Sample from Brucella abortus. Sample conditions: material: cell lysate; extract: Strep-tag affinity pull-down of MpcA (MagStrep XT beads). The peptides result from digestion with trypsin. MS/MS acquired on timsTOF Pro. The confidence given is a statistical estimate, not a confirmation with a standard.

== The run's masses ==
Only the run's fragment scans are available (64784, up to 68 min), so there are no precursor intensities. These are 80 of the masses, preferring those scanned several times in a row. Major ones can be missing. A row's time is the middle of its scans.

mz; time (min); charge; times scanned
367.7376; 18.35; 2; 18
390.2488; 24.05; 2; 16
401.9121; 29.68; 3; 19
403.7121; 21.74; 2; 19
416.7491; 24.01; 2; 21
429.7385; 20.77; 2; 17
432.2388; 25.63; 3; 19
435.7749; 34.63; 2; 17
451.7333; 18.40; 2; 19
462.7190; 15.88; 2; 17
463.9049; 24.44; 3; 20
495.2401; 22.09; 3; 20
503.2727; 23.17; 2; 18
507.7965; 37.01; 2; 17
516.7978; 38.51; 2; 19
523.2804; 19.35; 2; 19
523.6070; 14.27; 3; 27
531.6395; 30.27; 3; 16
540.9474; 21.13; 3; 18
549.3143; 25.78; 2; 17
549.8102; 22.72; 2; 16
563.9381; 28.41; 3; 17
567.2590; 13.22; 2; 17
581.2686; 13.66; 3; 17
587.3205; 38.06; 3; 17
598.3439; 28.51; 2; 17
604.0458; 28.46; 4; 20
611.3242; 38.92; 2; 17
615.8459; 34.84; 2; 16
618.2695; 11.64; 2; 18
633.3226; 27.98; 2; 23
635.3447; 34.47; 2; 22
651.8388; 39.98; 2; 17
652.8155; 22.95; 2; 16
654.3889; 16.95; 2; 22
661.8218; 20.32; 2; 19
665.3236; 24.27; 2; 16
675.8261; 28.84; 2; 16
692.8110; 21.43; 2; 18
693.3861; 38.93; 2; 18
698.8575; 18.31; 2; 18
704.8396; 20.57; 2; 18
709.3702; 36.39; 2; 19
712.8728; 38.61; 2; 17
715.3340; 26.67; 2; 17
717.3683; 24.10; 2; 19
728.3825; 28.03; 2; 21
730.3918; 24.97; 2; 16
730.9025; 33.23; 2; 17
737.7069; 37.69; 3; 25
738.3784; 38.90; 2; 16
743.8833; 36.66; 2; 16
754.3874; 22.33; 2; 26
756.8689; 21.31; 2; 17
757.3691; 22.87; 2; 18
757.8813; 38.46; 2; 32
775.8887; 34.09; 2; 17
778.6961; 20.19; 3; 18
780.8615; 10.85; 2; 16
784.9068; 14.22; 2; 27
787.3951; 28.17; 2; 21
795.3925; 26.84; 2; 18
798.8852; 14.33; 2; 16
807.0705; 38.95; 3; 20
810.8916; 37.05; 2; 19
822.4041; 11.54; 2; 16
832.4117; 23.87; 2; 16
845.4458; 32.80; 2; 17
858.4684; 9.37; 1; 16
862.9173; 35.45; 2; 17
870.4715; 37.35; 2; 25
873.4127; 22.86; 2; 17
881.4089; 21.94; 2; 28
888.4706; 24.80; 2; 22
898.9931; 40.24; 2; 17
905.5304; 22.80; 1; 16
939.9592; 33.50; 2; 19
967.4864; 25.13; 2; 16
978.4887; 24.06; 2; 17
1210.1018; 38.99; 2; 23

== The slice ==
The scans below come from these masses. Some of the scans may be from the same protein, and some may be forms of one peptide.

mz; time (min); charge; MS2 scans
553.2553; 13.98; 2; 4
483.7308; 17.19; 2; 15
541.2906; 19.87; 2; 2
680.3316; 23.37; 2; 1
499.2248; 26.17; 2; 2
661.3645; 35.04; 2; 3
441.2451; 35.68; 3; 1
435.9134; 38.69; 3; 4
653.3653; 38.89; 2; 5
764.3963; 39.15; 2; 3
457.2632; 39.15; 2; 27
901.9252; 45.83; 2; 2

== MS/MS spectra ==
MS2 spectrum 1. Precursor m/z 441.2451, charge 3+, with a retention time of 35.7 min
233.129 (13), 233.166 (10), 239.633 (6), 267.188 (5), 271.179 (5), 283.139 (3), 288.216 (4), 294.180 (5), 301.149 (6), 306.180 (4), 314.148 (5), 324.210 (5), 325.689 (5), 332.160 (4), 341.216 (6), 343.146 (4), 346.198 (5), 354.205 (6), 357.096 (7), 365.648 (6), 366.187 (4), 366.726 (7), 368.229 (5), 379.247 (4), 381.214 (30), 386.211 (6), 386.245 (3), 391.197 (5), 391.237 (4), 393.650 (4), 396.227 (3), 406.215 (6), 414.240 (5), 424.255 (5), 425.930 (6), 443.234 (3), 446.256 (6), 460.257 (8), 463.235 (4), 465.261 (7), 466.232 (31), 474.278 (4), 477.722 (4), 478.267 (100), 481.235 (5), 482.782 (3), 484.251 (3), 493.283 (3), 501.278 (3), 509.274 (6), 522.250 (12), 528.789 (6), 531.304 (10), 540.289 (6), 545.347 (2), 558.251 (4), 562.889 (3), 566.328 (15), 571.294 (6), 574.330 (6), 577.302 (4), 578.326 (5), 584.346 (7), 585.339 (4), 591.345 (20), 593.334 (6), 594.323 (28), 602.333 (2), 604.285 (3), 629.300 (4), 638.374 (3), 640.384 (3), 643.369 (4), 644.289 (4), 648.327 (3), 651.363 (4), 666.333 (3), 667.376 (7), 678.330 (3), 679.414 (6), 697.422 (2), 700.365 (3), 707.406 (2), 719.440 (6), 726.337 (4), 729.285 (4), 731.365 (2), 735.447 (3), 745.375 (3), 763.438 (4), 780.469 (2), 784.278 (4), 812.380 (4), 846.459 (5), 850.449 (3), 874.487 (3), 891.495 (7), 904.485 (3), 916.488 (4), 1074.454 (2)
Suggested sequence: M[Oxidation]LGIGDKLPSFK (0.99)
Identified fragments: a2 = 233.129, y4^2 = 239.633, y2 = 294.180, int GDK = 301.149, int PSF-H2O = 314.148, int PSF = 332.160, int LGIG = 341.216, b7^2 = 366.187, y3 = 381.214, b5-CH4SO = 424.255, y8^2 = 446.256, y4-H2O = 460.257, y4 = 478.267, y10^2 = 531.304, y5-NH3 = 574.330, y5 = 591.345, b7-CH4SO = 667.376, y6 = 719.440, b7 = 731.365, y8 = 891.495

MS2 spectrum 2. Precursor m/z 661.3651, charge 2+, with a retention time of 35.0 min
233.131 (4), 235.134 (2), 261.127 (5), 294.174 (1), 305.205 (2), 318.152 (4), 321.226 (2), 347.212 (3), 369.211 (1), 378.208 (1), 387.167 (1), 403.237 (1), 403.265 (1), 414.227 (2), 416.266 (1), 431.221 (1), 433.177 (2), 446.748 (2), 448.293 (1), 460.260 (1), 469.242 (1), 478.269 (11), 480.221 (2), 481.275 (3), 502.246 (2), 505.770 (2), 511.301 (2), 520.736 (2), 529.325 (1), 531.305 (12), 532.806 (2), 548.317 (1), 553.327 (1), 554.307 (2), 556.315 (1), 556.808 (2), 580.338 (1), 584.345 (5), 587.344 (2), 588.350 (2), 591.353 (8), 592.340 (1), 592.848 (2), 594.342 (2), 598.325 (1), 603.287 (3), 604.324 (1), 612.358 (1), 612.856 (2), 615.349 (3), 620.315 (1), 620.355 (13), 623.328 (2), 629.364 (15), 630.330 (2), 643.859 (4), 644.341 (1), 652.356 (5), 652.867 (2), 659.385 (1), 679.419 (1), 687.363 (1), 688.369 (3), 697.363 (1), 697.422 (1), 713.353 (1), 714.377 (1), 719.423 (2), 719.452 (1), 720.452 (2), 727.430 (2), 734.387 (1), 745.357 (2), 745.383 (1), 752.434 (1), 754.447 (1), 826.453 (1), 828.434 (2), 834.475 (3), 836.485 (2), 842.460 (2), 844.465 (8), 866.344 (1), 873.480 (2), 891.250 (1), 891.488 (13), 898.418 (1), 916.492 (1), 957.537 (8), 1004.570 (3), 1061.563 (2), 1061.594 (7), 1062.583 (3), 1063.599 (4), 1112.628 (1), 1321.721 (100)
Same neutral mass as scan 1, in a different charge state. Recurring here: scan 1's y4, y5, y6, y8 and y10^2.
Suggested sequence: M[Oxidation]LGIGDKLPSFK (0.99)
Identified fragments: a2 = 233.131, b2 = 261.127, b3 = 318.152, b8-NH3^2 = 414.227, y4-H2O = 460.260, y4 = 478.269, b10-H2O^2 = 505.770, y10^2 = 531.305, y5 = 591.353, b6 = 603.287, prec-CH4SO^2 = 629.364, prec-H2O^2 = 652.356, b7-H2O = 713.353, y6 = 719.452, b8-H2O = 826.453, y7 = 834.475, b8 = 844.465, y8-H2O = 873.480, y8 = 891.488, y9 = 1004.570, y10 = 1061.594, prec = 1321.721

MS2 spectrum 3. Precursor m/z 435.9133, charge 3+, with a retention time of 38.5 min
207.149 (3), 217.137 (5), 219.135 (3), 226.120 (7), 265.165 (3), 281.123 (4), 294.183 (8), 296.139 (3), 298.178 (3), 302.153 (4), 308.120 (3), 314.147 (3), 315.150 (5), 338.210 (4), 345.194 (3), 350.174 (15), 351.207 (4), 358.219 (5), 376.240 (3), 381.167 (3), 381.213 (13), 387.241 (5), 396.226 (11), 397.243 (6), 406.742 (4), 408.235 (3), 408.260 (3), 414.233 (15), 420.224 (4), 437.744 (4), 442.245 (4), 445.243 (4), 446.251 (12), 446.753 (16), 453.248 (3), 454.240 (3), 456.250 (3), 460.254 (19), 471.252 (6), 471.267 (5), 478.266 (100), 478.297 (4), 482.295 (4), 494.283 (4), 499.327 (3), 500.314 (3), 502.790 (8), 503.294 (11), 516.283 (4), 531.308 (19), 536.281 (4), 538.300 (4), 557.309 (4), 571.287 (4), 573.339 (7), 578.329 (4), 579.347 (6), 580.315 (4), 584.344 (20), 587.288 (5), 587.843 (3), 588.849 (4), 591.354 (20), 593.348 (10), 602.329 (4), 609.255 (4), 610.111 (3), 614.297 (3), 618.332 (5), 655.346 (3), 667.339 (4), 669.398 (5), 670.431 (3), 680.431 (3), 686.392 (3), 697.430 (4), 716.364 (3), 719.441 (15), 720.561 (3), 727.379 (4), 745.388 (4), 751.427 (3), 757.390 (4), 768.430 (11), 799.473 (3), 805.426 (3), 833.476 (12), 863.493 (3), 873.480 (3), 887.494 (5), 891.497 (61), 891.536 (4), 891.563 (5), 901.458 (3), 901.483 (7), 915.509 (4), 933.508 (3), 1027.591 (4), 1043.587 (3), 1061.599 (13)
Relative to scan 1, this peptide measures about 16.00 Da lighter. The peaks in common include that scan's y2, y3, y4, y5, y6, y8, y8^2 and y10^2.
Suggested sequence: MLGIGDKLPSFK (0.99)
Identified fragments: a2 = 217.137, y2 = 294.183, int LPS = 298.178, b3 = 302.153, y3 = 381.213, int IGDK = 414.233, y8-NH3^2 = 437.744, int LPSF = 445.243, y8^2 = 446.251, b5-H2O = 454.240, y4-H2O = 460.254, y4 = 478.266, y9-NH3^2 = 494.283, y9^2 = 502.790, y10^2 = 531.308, y5-H2O = 573.339, b11^2 = 580.315, b6 = 587.288, y11^2 = 587.843, y5 = 591.354, y6 = 719.441, y8-H2O = 873.480, y8 = 891.497, y10-H2O = 1043.587, y10 = 1061.599

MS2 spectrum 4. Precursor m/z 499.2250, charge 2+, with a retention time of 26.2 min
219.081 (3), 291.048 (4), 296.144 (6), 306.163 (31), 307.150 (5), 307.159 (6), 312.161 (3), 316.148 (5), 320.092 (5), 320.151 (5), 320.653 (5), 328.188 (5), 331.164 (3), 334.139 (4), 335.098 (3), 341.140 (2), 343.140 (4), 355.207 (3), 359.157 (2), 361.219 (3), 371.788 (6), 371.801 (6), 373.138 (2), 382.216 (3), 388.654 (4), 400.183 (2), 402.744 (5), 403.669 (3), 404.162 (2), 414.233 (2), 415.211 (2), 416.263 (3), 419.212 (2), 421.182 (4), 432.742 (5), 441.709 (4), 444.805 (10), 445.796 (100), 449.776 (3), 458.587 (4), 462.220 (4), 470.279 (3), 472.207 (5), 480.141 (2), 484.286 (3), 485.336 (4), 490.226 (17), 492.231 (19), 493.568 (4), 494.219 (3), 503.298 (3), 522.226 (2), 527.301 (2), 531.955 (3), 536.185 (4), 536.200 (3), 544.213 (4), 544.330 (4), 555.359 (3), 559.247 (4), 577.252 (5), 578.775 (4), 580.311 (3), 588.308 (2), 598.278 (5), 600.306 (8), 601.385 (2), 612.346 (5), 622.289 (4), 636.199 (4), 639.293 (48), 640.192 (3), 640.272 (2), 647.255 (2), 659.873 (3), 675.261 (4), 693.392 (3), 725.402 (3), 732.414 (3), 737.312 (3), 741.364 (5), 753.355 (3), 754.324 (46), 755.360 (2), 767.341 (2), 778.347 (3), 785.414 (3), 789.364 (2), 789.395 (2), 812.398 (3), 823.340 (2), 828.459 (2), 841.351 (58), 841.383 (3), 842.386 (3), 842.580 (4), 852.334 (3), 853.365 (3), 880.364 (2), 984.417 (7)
Suggested sequence: GVSDFADMR (0.99)
Identified fragments: y2 = 306.163, y5^2 = 320.151, a4 = 331.164, int DFA = 334.139, b4-H2O = 341.140, b4 = 359.157, y3-NH3 = 404.162, y3 = 421.182, prec-H2O^2 = 490.226, y4 = 492.231, b6-H2O = 559.247, b6 = 577.252, y5 = 639.293, y6 = 754.324, b8 = 823.340, y7 = 841.351

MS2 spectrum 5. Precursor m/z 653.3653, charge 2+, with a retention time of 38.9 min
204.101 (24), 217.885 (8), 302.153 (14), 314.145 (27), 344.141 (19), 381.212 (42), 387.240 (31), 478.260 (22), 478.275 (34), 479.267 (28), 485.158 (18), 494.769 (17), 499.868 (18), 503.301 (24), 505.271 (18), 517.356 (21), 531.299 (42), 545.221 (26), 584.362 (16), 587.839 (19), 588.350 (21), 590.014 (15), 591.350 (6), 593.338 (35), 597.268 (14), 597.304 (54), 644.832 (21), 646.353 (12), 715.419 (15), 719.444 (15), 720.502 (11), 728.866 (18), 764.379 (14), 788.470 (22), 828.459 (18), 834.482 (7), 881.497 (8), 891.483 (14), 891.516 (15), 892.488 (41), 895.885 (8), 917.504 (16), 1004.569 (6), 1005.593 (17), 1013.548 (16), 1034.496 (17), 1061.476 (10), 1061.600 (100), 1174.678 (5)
Same neutral mass as scan 3, in a different charge state and at about the same time. The peaks in common include that scan's y3, y4, y5, y6, y8, y10, y10^2 and y11^2.
Suggested sequence: MLGIGDKLPSFK (0.99)
Identified fragments: b3 = 302.153, y3 = 381.212, y4 = 478.260, y10^2 = 531.299, y11^2 = 587.839, y5 = 591.350, y6 = 719.444, b8 = 828.459, y7 = 834.482, y8 = 891.483, y9 = 1004.569, y10 = 1061.600, y11 = 1174.678

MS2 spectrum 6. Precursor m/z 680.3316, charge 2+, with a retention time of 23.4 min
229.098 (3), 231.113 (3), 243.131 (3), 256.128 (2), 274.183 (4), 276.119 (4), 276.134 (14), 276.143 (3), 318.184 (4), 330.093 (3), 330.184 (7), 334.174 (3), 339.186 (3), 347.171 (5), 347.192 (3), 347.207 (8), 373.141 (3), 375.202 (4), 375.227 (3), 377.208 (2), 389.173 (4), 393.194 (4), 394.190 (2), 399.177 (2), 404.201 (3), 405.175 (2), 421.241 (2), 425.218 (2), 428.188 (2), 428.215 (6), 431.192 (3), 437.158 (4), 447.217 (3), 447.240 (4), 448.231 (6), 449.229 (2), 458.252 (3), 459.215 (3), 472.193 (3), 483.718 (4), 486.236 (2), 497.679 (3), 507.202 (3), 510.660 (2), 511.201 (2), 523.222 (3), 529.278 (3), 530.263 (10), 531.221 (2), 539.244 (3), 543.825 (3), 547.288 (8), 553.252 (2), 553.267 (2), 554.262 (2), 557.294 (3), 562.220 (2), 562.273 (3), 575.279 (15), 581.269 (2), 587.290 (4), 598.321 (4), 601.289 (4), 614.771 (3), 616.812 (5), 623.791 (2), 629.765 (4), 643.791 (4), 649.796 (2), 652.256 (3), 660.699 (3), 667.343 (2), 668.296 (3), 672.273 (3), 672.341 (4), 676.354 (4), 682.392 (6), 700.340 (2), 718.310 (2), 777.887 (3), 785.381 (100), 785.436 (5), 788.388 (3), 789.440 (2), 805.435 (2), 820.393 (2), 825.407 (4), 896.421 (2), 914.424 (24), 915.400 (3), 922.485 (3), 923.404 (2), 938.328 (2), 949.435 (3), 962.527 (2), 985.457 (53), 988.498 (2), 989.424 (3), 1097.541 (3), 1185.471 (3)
Suggested sequence: GAFVAEPSPEEAR (0.99)
Identified fragments: b3 = 276.134, a4 = 347.207, b4 = 375.202, y7^2 = 393.194, y4-H2O = 486.236, a6 = 547.288, b6 = 575.279, y5 = 601.289, b7 = 672.341, y7 = 785.381, y8-H2O = 896.421, y8 = 914.424, b10 = 985.457

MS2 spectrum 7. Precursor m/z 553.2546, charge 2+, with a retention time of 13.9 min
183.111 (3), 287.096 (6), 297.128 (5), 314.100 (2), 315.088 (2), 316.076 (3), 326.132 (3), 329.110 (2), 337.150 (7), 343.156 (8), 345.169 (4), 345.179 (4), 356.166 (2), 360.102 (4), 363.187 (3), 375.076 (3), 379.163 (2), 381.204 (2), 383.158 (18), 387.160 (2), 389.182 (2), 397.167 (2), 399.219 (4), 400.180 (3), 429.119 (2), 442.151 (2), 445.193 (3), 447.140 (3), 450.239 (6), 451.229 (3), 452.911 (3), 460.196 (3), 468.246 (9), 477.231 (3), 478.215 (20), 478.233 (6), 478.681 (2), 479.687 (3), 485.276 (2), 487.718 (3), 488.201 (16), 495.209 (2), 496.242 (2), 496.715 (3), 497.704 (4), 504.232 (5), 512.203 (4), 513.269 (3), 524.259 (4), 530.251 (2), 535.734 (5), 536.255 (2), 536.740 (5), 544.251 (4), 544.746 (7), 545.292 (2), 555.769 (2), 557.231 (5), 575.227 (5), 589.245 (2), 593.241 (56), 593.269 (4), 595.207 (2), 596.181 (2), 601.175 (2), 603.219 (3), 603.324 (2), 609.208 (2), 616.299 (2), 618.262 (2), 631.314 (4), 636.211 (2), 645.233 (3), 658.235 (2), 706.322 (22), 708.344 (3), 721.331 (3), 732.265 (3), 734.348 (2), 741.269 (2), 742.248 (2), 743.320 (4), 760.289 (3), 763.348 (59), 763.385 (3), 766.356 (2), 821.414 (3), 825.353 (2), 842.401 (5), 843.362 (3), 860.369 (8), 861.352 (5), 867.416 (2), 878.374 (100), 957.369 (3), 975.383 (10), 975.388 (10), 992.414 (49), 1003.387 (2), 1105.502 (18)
Suggested sequence: DINDSLDDAK (0.45); else IDNDSLDDAK (0.15)
The order of two neighbouring residues is in doubt.
Identified fragments for the first candidate: b3-NH3 = 326.132, b3 = 343.156, prec-H2O^2 = 544.251, prec-NH3^2 = 544.746, y7 = 763.348, y8-NH3 = 860.369, prec = 1105.502

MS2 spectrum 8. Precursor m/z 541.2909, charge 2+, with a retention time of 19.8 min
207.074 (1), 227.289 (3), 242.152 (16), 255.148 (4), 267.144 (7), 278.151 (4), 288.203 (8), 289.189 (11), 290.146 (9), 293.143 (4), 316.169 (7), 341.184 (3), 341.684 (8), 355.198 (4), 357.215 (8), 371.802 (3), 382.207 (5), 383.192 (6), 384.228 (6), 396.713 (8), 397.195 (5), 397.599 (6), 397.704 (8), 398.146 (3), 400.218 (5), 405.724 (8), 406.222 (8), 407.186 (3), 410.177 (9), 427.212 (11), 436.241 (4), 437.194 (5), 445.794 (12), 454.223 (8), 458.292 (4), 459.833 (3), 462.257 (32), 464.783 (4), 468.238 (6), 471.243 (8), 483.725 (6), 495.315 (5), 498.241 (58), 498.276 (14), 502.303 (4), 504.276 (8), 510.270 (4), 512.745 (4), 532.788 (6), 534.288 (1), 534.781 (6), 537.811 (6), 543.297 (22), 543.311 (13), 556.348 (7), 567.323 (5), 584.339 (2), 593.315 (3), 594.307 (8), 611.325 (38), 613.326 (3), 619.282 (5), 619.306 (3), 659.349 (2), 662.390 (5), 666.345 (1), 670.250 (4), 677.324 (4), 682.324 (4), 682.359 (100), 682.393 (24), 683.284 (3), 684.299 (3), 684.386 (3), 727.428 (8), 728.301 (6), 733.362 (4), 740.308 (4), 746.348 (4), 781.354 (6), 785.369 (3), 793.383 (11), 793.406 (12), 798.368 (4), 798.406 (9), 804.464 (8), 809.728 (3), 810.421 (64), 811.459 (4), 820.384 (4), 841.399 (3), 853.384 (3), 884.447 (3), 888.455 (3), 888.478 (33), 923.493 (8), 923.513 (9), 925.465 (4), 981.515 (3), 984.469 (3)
Suggested sequence: SALQALAHDR (0.99)
Identified fragments: int LQ = 242.152, y2 = 290.146, y6^2 = 341.684, b4-H2O = 382.207, b4-NH3 = 383.192, y7-H2O^2 = 396.713, b4 = 400.218, y3-NH3 = 410.177, y8^2 = 462.257, y4 = 498.241, a6 = 556.348, b6 = 584.339, y5-H2O = 593.315, y5 = 611.325, y6 = 682.359, y7 = 810.421, y8 = 923.513

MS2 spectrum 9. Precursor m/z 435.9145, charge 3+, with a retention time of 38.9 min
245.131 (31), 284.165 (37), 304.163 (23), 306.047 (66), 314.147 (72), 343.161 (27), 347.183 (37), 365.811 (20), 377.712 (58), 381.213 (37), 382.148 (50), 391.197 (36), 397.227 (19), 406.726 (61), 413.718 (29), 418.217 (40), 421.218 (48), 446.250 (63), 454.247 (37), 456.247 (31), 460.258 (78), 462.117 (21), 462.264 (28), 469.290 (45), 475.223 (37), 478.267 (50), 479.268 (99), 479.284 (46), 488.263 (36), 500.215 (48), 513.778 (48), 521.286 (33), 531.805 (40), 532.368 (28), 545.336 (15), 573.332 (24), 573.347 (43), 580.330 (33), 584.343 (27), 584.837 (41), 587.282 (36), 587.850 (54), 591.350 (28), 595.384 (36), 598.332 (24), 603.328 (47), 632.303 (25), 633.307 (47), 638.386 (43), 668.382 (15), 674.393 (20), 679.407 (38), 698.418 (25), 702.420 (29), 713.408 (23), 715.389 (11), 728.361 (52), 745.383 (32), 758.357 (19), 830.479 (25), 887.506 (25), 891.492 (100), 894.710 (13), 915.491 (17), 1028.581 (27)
Same precursor as scan 3 and at about the same time. The peaks in common include that scan's b6, y3, y4, y5, y8, y8^2 and y11^2.
Suggested sequence: MLGIGDKLPSFK (0.99)
Identified fragments: b2 = 245.131, int GIGD = 343.161, y3 = 381.213, b4-H2O = 397.227, y8^2 = 446.250, b5-H2O = 454.247, y4-H2O = 460.258, y4 = 478.267, y5-H2O = 573.332, b6 = 587.282, y11^2 = 587.850, y5 = 591.350, y6-NH3 = 702.420, b7 = 715.389, y8 = 891.492

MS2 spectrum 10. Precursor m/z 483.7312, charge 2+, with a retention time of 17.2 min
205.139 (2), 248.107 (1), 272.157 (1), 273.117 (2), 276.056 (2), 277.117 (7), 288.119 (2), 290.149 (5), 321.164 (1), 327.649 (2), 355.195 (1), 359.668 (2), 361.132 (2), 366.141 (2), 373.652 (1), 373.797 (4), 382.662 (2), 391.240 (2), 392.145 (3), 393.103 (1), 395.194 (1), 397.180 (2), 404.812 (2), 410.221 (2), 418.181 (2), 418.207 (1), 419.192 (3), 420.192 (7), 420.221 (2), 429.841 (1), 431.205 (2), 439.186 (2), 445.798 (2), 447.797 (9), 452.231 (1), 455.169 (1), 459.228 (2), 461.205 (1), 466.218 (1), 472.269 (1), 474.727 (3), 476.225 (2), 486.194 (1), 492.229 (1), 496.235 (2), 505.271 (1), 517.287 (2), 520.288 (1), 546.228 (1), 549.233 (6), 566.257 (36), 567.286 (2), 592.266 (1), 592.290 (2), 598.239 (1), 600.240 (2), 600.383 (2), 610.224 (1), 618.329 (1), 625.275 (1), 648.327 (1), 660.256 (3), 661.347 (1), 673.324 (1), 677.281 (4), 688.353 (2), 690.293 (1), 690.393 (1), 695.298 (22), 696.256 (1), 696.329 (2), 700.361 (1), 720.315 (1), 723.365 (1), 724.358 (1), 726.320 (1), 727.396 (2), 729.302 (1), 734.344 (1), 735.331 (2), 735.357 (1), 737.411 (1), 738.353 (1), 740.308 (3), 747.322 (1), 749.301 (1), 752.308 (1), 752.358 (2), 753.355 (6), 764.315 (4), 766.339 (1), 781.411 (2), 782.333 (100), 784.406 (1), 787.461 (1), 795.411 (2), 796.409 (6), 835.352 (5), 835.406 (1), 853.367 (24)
Suggested sequence: LASEFEDR (0.99)
Identified fragments: b3 = 272.157, y2-NH3 = 273.117, int EF = 277.117, int ASE = 288.119, y2 = 290.149, y6-H2O^2 = 382.662, int FED = 392.145, y7-H2O^2 = 418.181, y3 = 419.192, prec-H2O^2 = 474.727, y4-NH3 = 549.233, y4 = 566.257, y5-H2O = 677.281, y5 = 695.298, y6-H2O = 764.315, y6 = 782.333, y7-H2O = 835.352, y7 = 853.367

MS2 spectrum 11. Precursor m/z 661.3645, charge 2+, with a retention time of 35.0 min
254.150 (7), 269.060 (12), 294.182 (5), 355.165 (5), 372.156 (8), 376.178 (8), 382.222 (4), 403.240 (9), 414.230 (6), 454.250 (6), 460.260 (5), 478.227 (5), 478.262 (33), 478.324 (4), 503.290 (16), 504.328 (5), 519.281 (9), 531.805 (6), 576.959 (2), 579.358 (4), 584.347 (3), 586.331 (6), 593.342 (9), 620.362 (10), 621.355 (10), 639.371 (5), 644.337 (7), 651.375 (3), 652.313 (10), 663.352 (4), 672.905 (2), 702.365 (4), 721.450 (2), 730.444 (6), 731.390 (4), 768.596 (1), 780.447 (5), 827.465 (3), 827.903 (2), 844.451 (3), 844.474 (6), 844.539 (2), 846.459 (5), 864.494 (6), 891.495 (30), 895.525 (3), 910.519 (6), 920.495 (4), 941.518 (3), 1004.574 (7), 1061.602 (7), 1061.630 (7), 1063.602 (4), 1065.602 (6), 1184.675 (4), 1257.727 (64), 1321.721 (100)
Same neutral mass as scan 1, in a different charge state. The peaks in common include scan 1's y2, y4 and y8.
Suggested sequence: M[Oxidation]LGIGDKLPSFK (0.99)
Identified fragments: b3-CH4SO = 254.150, y2 = 294.182, y4-H2O = 460.260, y4 = 478.262, b7 = 731.390, b8 = 844.451, y8 = 891.495, b9 = 941.518, y9 = 1004.574, y10 = 1061.602, prec = 1321.721

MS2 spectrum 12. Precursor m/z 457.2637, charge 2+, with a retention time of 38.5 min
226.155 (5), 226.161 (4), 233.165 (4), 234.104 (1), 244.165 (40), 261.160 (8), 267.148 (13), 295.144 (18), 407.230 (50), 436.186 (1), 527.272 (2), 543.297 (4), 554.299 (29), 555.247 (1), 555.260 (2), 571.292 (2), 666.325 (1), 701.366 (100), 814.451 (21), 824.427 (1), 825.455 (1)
Suggested sequence: VIFFYPK (0.99)
Identified fragments: y2-H2O = 226.155, int IF-CO = 233.165, y2 = 244.165, int IF = 261.160, int FF-CO = 267.148, int FF = 295.144, y3 = 407.230, y4 = 554.299, int FFYP = 555.260, int IFFY = 571.292, y5 = 701.366, y6 = 814.451

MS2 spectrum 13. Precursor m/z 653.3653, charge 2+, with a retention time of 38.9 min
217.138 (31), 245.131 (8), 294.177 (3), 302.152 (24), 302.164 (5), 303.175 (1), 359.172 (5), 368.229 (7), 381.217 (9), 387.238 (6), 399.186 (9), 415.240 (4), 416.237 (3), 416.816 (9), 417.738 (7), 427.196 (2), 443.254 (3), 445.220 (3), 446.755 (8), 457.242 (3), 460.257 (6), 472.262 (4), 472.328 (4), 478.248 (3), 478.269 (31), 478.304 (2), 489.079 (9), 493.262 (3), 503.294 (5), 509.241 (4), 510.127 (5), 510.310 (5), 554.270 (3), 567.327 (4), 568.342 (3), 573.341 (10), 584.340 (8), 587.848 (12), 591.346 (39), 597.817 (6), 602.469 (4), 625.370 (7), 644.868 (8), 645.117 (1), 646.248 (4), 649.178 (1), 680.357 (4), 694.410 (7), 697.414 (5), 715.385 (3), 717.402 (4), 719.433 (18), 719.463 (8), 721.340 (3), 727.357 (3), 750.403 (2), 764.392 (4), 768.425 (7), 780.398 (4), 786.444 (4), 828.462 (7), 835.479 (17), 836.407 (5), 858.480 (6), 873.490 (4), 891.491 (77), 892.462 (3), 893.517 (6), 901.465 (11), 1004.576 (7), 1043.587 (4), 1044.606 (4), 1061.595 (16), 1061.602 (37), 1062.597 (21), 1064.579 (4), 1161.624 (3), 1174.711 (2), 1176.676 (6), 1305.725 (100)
The same precursor as scan 5 and at about the same time. Recurring here: scan 5's y3, y4, y5, y6, y8, y9, y10 and y11^2.
Suggested sequence: MLGIGDKLPSFK (0.99)
Identified fragments: a2 = 217.138, b2 = 245.131, y2 = 294.177, b3 = 302.152, y3 = 381.217, a4 = 387.238, b4 = 415.240, y7^2 = 417.738, y4-H2O = 460.257, b5 = 472.262, y4 = 478.269, y5-H2O = 573.341, y11^2 = 587.848, y5 = 591.346, b7 = 715.385, y6 = 719.433, b8 = 828.462, y8-H2O = 873.490, y8 = 891.491, y9 = 1004.576, y10-H2O = 1043.587, y10 = 1061.602, y10 isotope = 1062.597, prec = 1305.725

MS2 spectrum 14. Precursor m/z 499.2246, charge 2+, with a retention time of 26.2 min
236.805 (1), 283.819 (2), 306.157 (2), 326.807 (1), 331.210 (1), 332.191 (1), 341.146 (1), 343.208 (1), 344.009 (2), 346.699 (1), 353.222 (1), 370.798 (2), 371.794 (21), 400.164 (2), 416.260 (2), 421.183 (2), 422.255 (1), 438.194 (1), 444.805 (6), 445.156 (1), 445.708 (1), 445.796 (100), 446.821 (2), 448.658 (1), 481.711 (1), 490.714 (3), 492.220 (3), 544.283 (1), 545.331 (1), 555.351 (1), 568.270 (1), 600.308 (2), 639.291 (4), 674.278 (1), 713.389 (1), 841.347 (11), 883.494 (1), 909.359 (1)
The same precursor as scan 4 and at about the same time. Shared peaks include scan 4's y2, y3, y4, y5 and y7.
Suggested sequence: GVSDFADMR (0.90)
Identified fragments: y2 = 306.157, b4-H2O = 341.146, y3 = 421.183, prec-NH3^2 = 490.714, y4 = 492.220, y5 = 639.291, b7-H2O = 674.278, y7 = 841.347
Apparently also in the isolation window: IGILGPNGAGK, charge 2, m/z 498.80; its peaks: y4 = 332.191, y7 = 600.308, y8 = 713.389, y10 = 883.494

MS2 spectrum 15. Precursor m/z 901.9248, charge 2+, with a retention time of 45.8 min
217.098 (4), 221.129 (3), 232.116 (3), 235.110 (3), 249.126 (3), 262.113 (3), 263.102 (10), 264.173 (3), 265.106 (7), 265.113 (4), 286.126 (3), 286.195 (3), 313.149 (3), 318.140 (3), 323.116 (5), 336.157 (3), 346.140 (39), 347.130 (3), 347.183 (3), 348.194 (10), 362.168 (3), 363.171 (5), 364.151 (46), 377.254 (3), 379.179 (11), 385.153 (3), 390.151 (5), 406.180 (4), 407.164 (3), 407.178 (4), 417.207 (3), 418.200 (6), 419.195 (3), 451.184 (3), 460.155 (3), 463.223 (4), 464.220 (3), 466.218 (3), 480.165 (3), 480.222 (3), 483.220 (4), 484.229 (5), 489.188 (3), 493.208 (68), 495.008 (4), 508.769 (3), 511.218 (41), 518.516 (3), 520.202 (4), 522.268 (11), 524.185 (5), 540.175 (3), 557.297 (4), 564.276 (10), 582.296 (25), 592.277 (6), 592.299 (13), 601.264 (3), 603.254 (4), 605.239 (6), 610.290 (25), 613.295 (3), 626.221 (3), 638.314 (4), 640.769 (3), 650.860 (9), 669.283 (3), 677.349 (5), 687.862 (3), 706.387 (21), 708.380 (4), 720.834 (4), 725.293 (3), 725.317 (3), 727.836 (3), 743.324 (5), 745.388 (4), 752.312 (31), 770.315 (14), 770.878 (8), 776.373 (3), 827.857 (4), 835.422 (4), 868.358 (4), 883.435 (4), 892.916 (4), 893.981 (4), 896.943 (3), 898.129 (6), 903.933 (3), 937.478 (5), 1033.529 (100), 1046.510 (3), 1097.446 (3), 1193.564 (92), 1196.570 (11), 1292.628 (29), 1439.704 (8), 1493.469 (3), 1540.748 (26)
Suggested sequence: DFTFVC[Carbamidomethyl]PTEIAEFAR (0.99)
Identified fragments: a2 = 235.110, b2 = 263.102, a3 = 336.157, b3-H2O = 346.140, int TFV = 348.194, b3 = 364.151, int AEFA = 419.195, a4 = 483.220, b4-H2O = 493.208, b4 = 511.218, y4 = 522.268, a5 = 582.296, b5-H2O = 592.277, b5 = 610.290, y11-NH3^2 = 638.314, y6 = 706.387, b6-H2O = 752.312, b6 = 770.315, y13^2 = 770.878, y7 = 835.422, prec-H2O^2 = 892.916, y9 = 1033.529, b9 = 1097.446, y10 = 1193.564, y11 = 1292.628, y12 = 1439.704, y13 = 1540.748

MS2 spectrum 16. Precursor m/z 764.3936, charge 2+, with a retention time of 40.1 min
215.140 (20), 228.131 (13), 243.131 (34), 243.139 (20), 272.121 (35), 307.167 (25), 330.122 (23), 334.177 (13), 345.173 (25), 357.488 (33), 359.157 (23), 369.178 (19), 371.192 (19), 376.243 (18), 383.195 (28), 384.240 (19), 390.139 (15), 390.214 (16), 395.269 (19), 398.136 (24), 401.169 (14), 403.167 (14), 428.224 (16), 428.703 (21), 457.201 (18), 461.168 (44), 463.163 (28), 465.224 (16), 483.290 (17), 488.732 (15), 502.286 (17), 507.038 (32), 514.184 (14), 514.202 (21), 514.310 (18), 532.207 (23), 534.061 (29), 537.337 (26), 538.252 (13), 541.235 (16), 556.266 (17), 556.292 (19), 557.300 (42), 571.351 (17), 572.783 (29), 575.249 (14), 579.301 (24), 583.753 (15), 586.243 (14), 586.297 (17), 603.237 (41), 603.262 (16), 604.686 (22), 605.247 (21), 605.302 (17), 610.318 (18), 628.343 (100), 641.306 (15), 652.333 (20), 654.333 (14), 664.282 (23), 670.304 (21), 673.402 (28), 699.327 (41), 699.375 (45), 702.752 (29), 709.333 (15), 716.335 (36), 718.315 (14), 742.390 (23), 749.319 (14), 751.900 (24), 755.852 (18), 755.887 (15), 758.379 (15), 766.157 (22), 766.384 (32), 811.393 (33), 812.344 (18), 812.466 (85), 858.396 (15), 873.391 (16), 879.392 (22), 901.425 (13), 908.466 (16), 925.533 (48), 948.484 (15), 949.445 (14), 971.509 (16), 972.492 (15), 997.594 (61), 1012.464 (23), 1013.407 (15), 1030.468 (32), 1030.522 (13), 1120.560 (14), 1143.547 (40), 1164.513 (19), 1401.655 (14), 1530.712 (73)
Suggested sequence: EEMAAALIAAGVPER (0.99)
Identified fragments: int GVPE = 383.195, b3 = 390.139, int EMAA = 403.167, b4 = 461.168, b5-H2O = 514.202, b5 = 532.207, y5 = 557.300, a6 = 575.249, b6 = 603.237, y6 = 628.343, y7 = 699.375, b7 = 716.335, prec-NH3^2 = 755.887, b8-H2O = 811.393, y8 = 812.466, y9 = 925.533

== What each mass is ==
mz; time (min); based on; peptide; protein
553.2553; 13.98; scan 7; DINDSLDDAK (only a guess); rlmN, if the peptide is right
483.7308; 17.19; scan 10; LASEFEDR; ahpC
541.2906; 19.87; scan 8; SALQALAHDR; Transcriptional regulator, GntR family (Q577M0)
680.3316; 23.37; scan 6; GAFVAEPSPEEAR; Transcriptional regulator, GntR family (Q577M0)
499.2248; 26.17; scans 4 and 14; GVSDFADMR; rlmN
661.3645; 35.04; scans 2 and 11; M[Oxidation]LGIGDKLPSFK; ahpC
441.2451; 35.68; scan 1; M[Oxidation]LGIGDKLPSFK; ahpC
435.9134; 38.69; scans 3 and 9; MLGIGDKLPSFK; ahpC
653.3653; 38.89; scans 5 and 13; MLGIGDKLPSFK; ahpC
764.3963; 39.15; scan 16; EEMAAALIAAGVPER; rlmN
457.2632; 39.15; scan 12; VIFFYPK; ahpC
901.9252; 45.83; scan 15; DFTFVC[Carbamidomethyl]PTEIAEFAR; ahpC

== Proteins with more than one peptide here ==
- Scans 1, 2, 3, 5, 9, 10, 11, 12, 13 and 15: 4 peptides of Alkyl hydroperoxide reductase C (ahpC, Q578J3). These scans cover residues 1-12 and 45-74 of its 184 residues.
- Scans 4, 14 and 16: 2 peptides of Dual-specificity RNA methyltransferase RlmN (rlmN, Q57FT9). These scans cover residues 36-50 and 67-75 of its 411 residues. Scan 7 may belong here too.
- Scans 6 and 8: 2 peptides of Transcriptional regulator, GntR family (BruAb2_0763, Q577M0). These scans cover residues 59-68 and 77-89 of its 235 residues.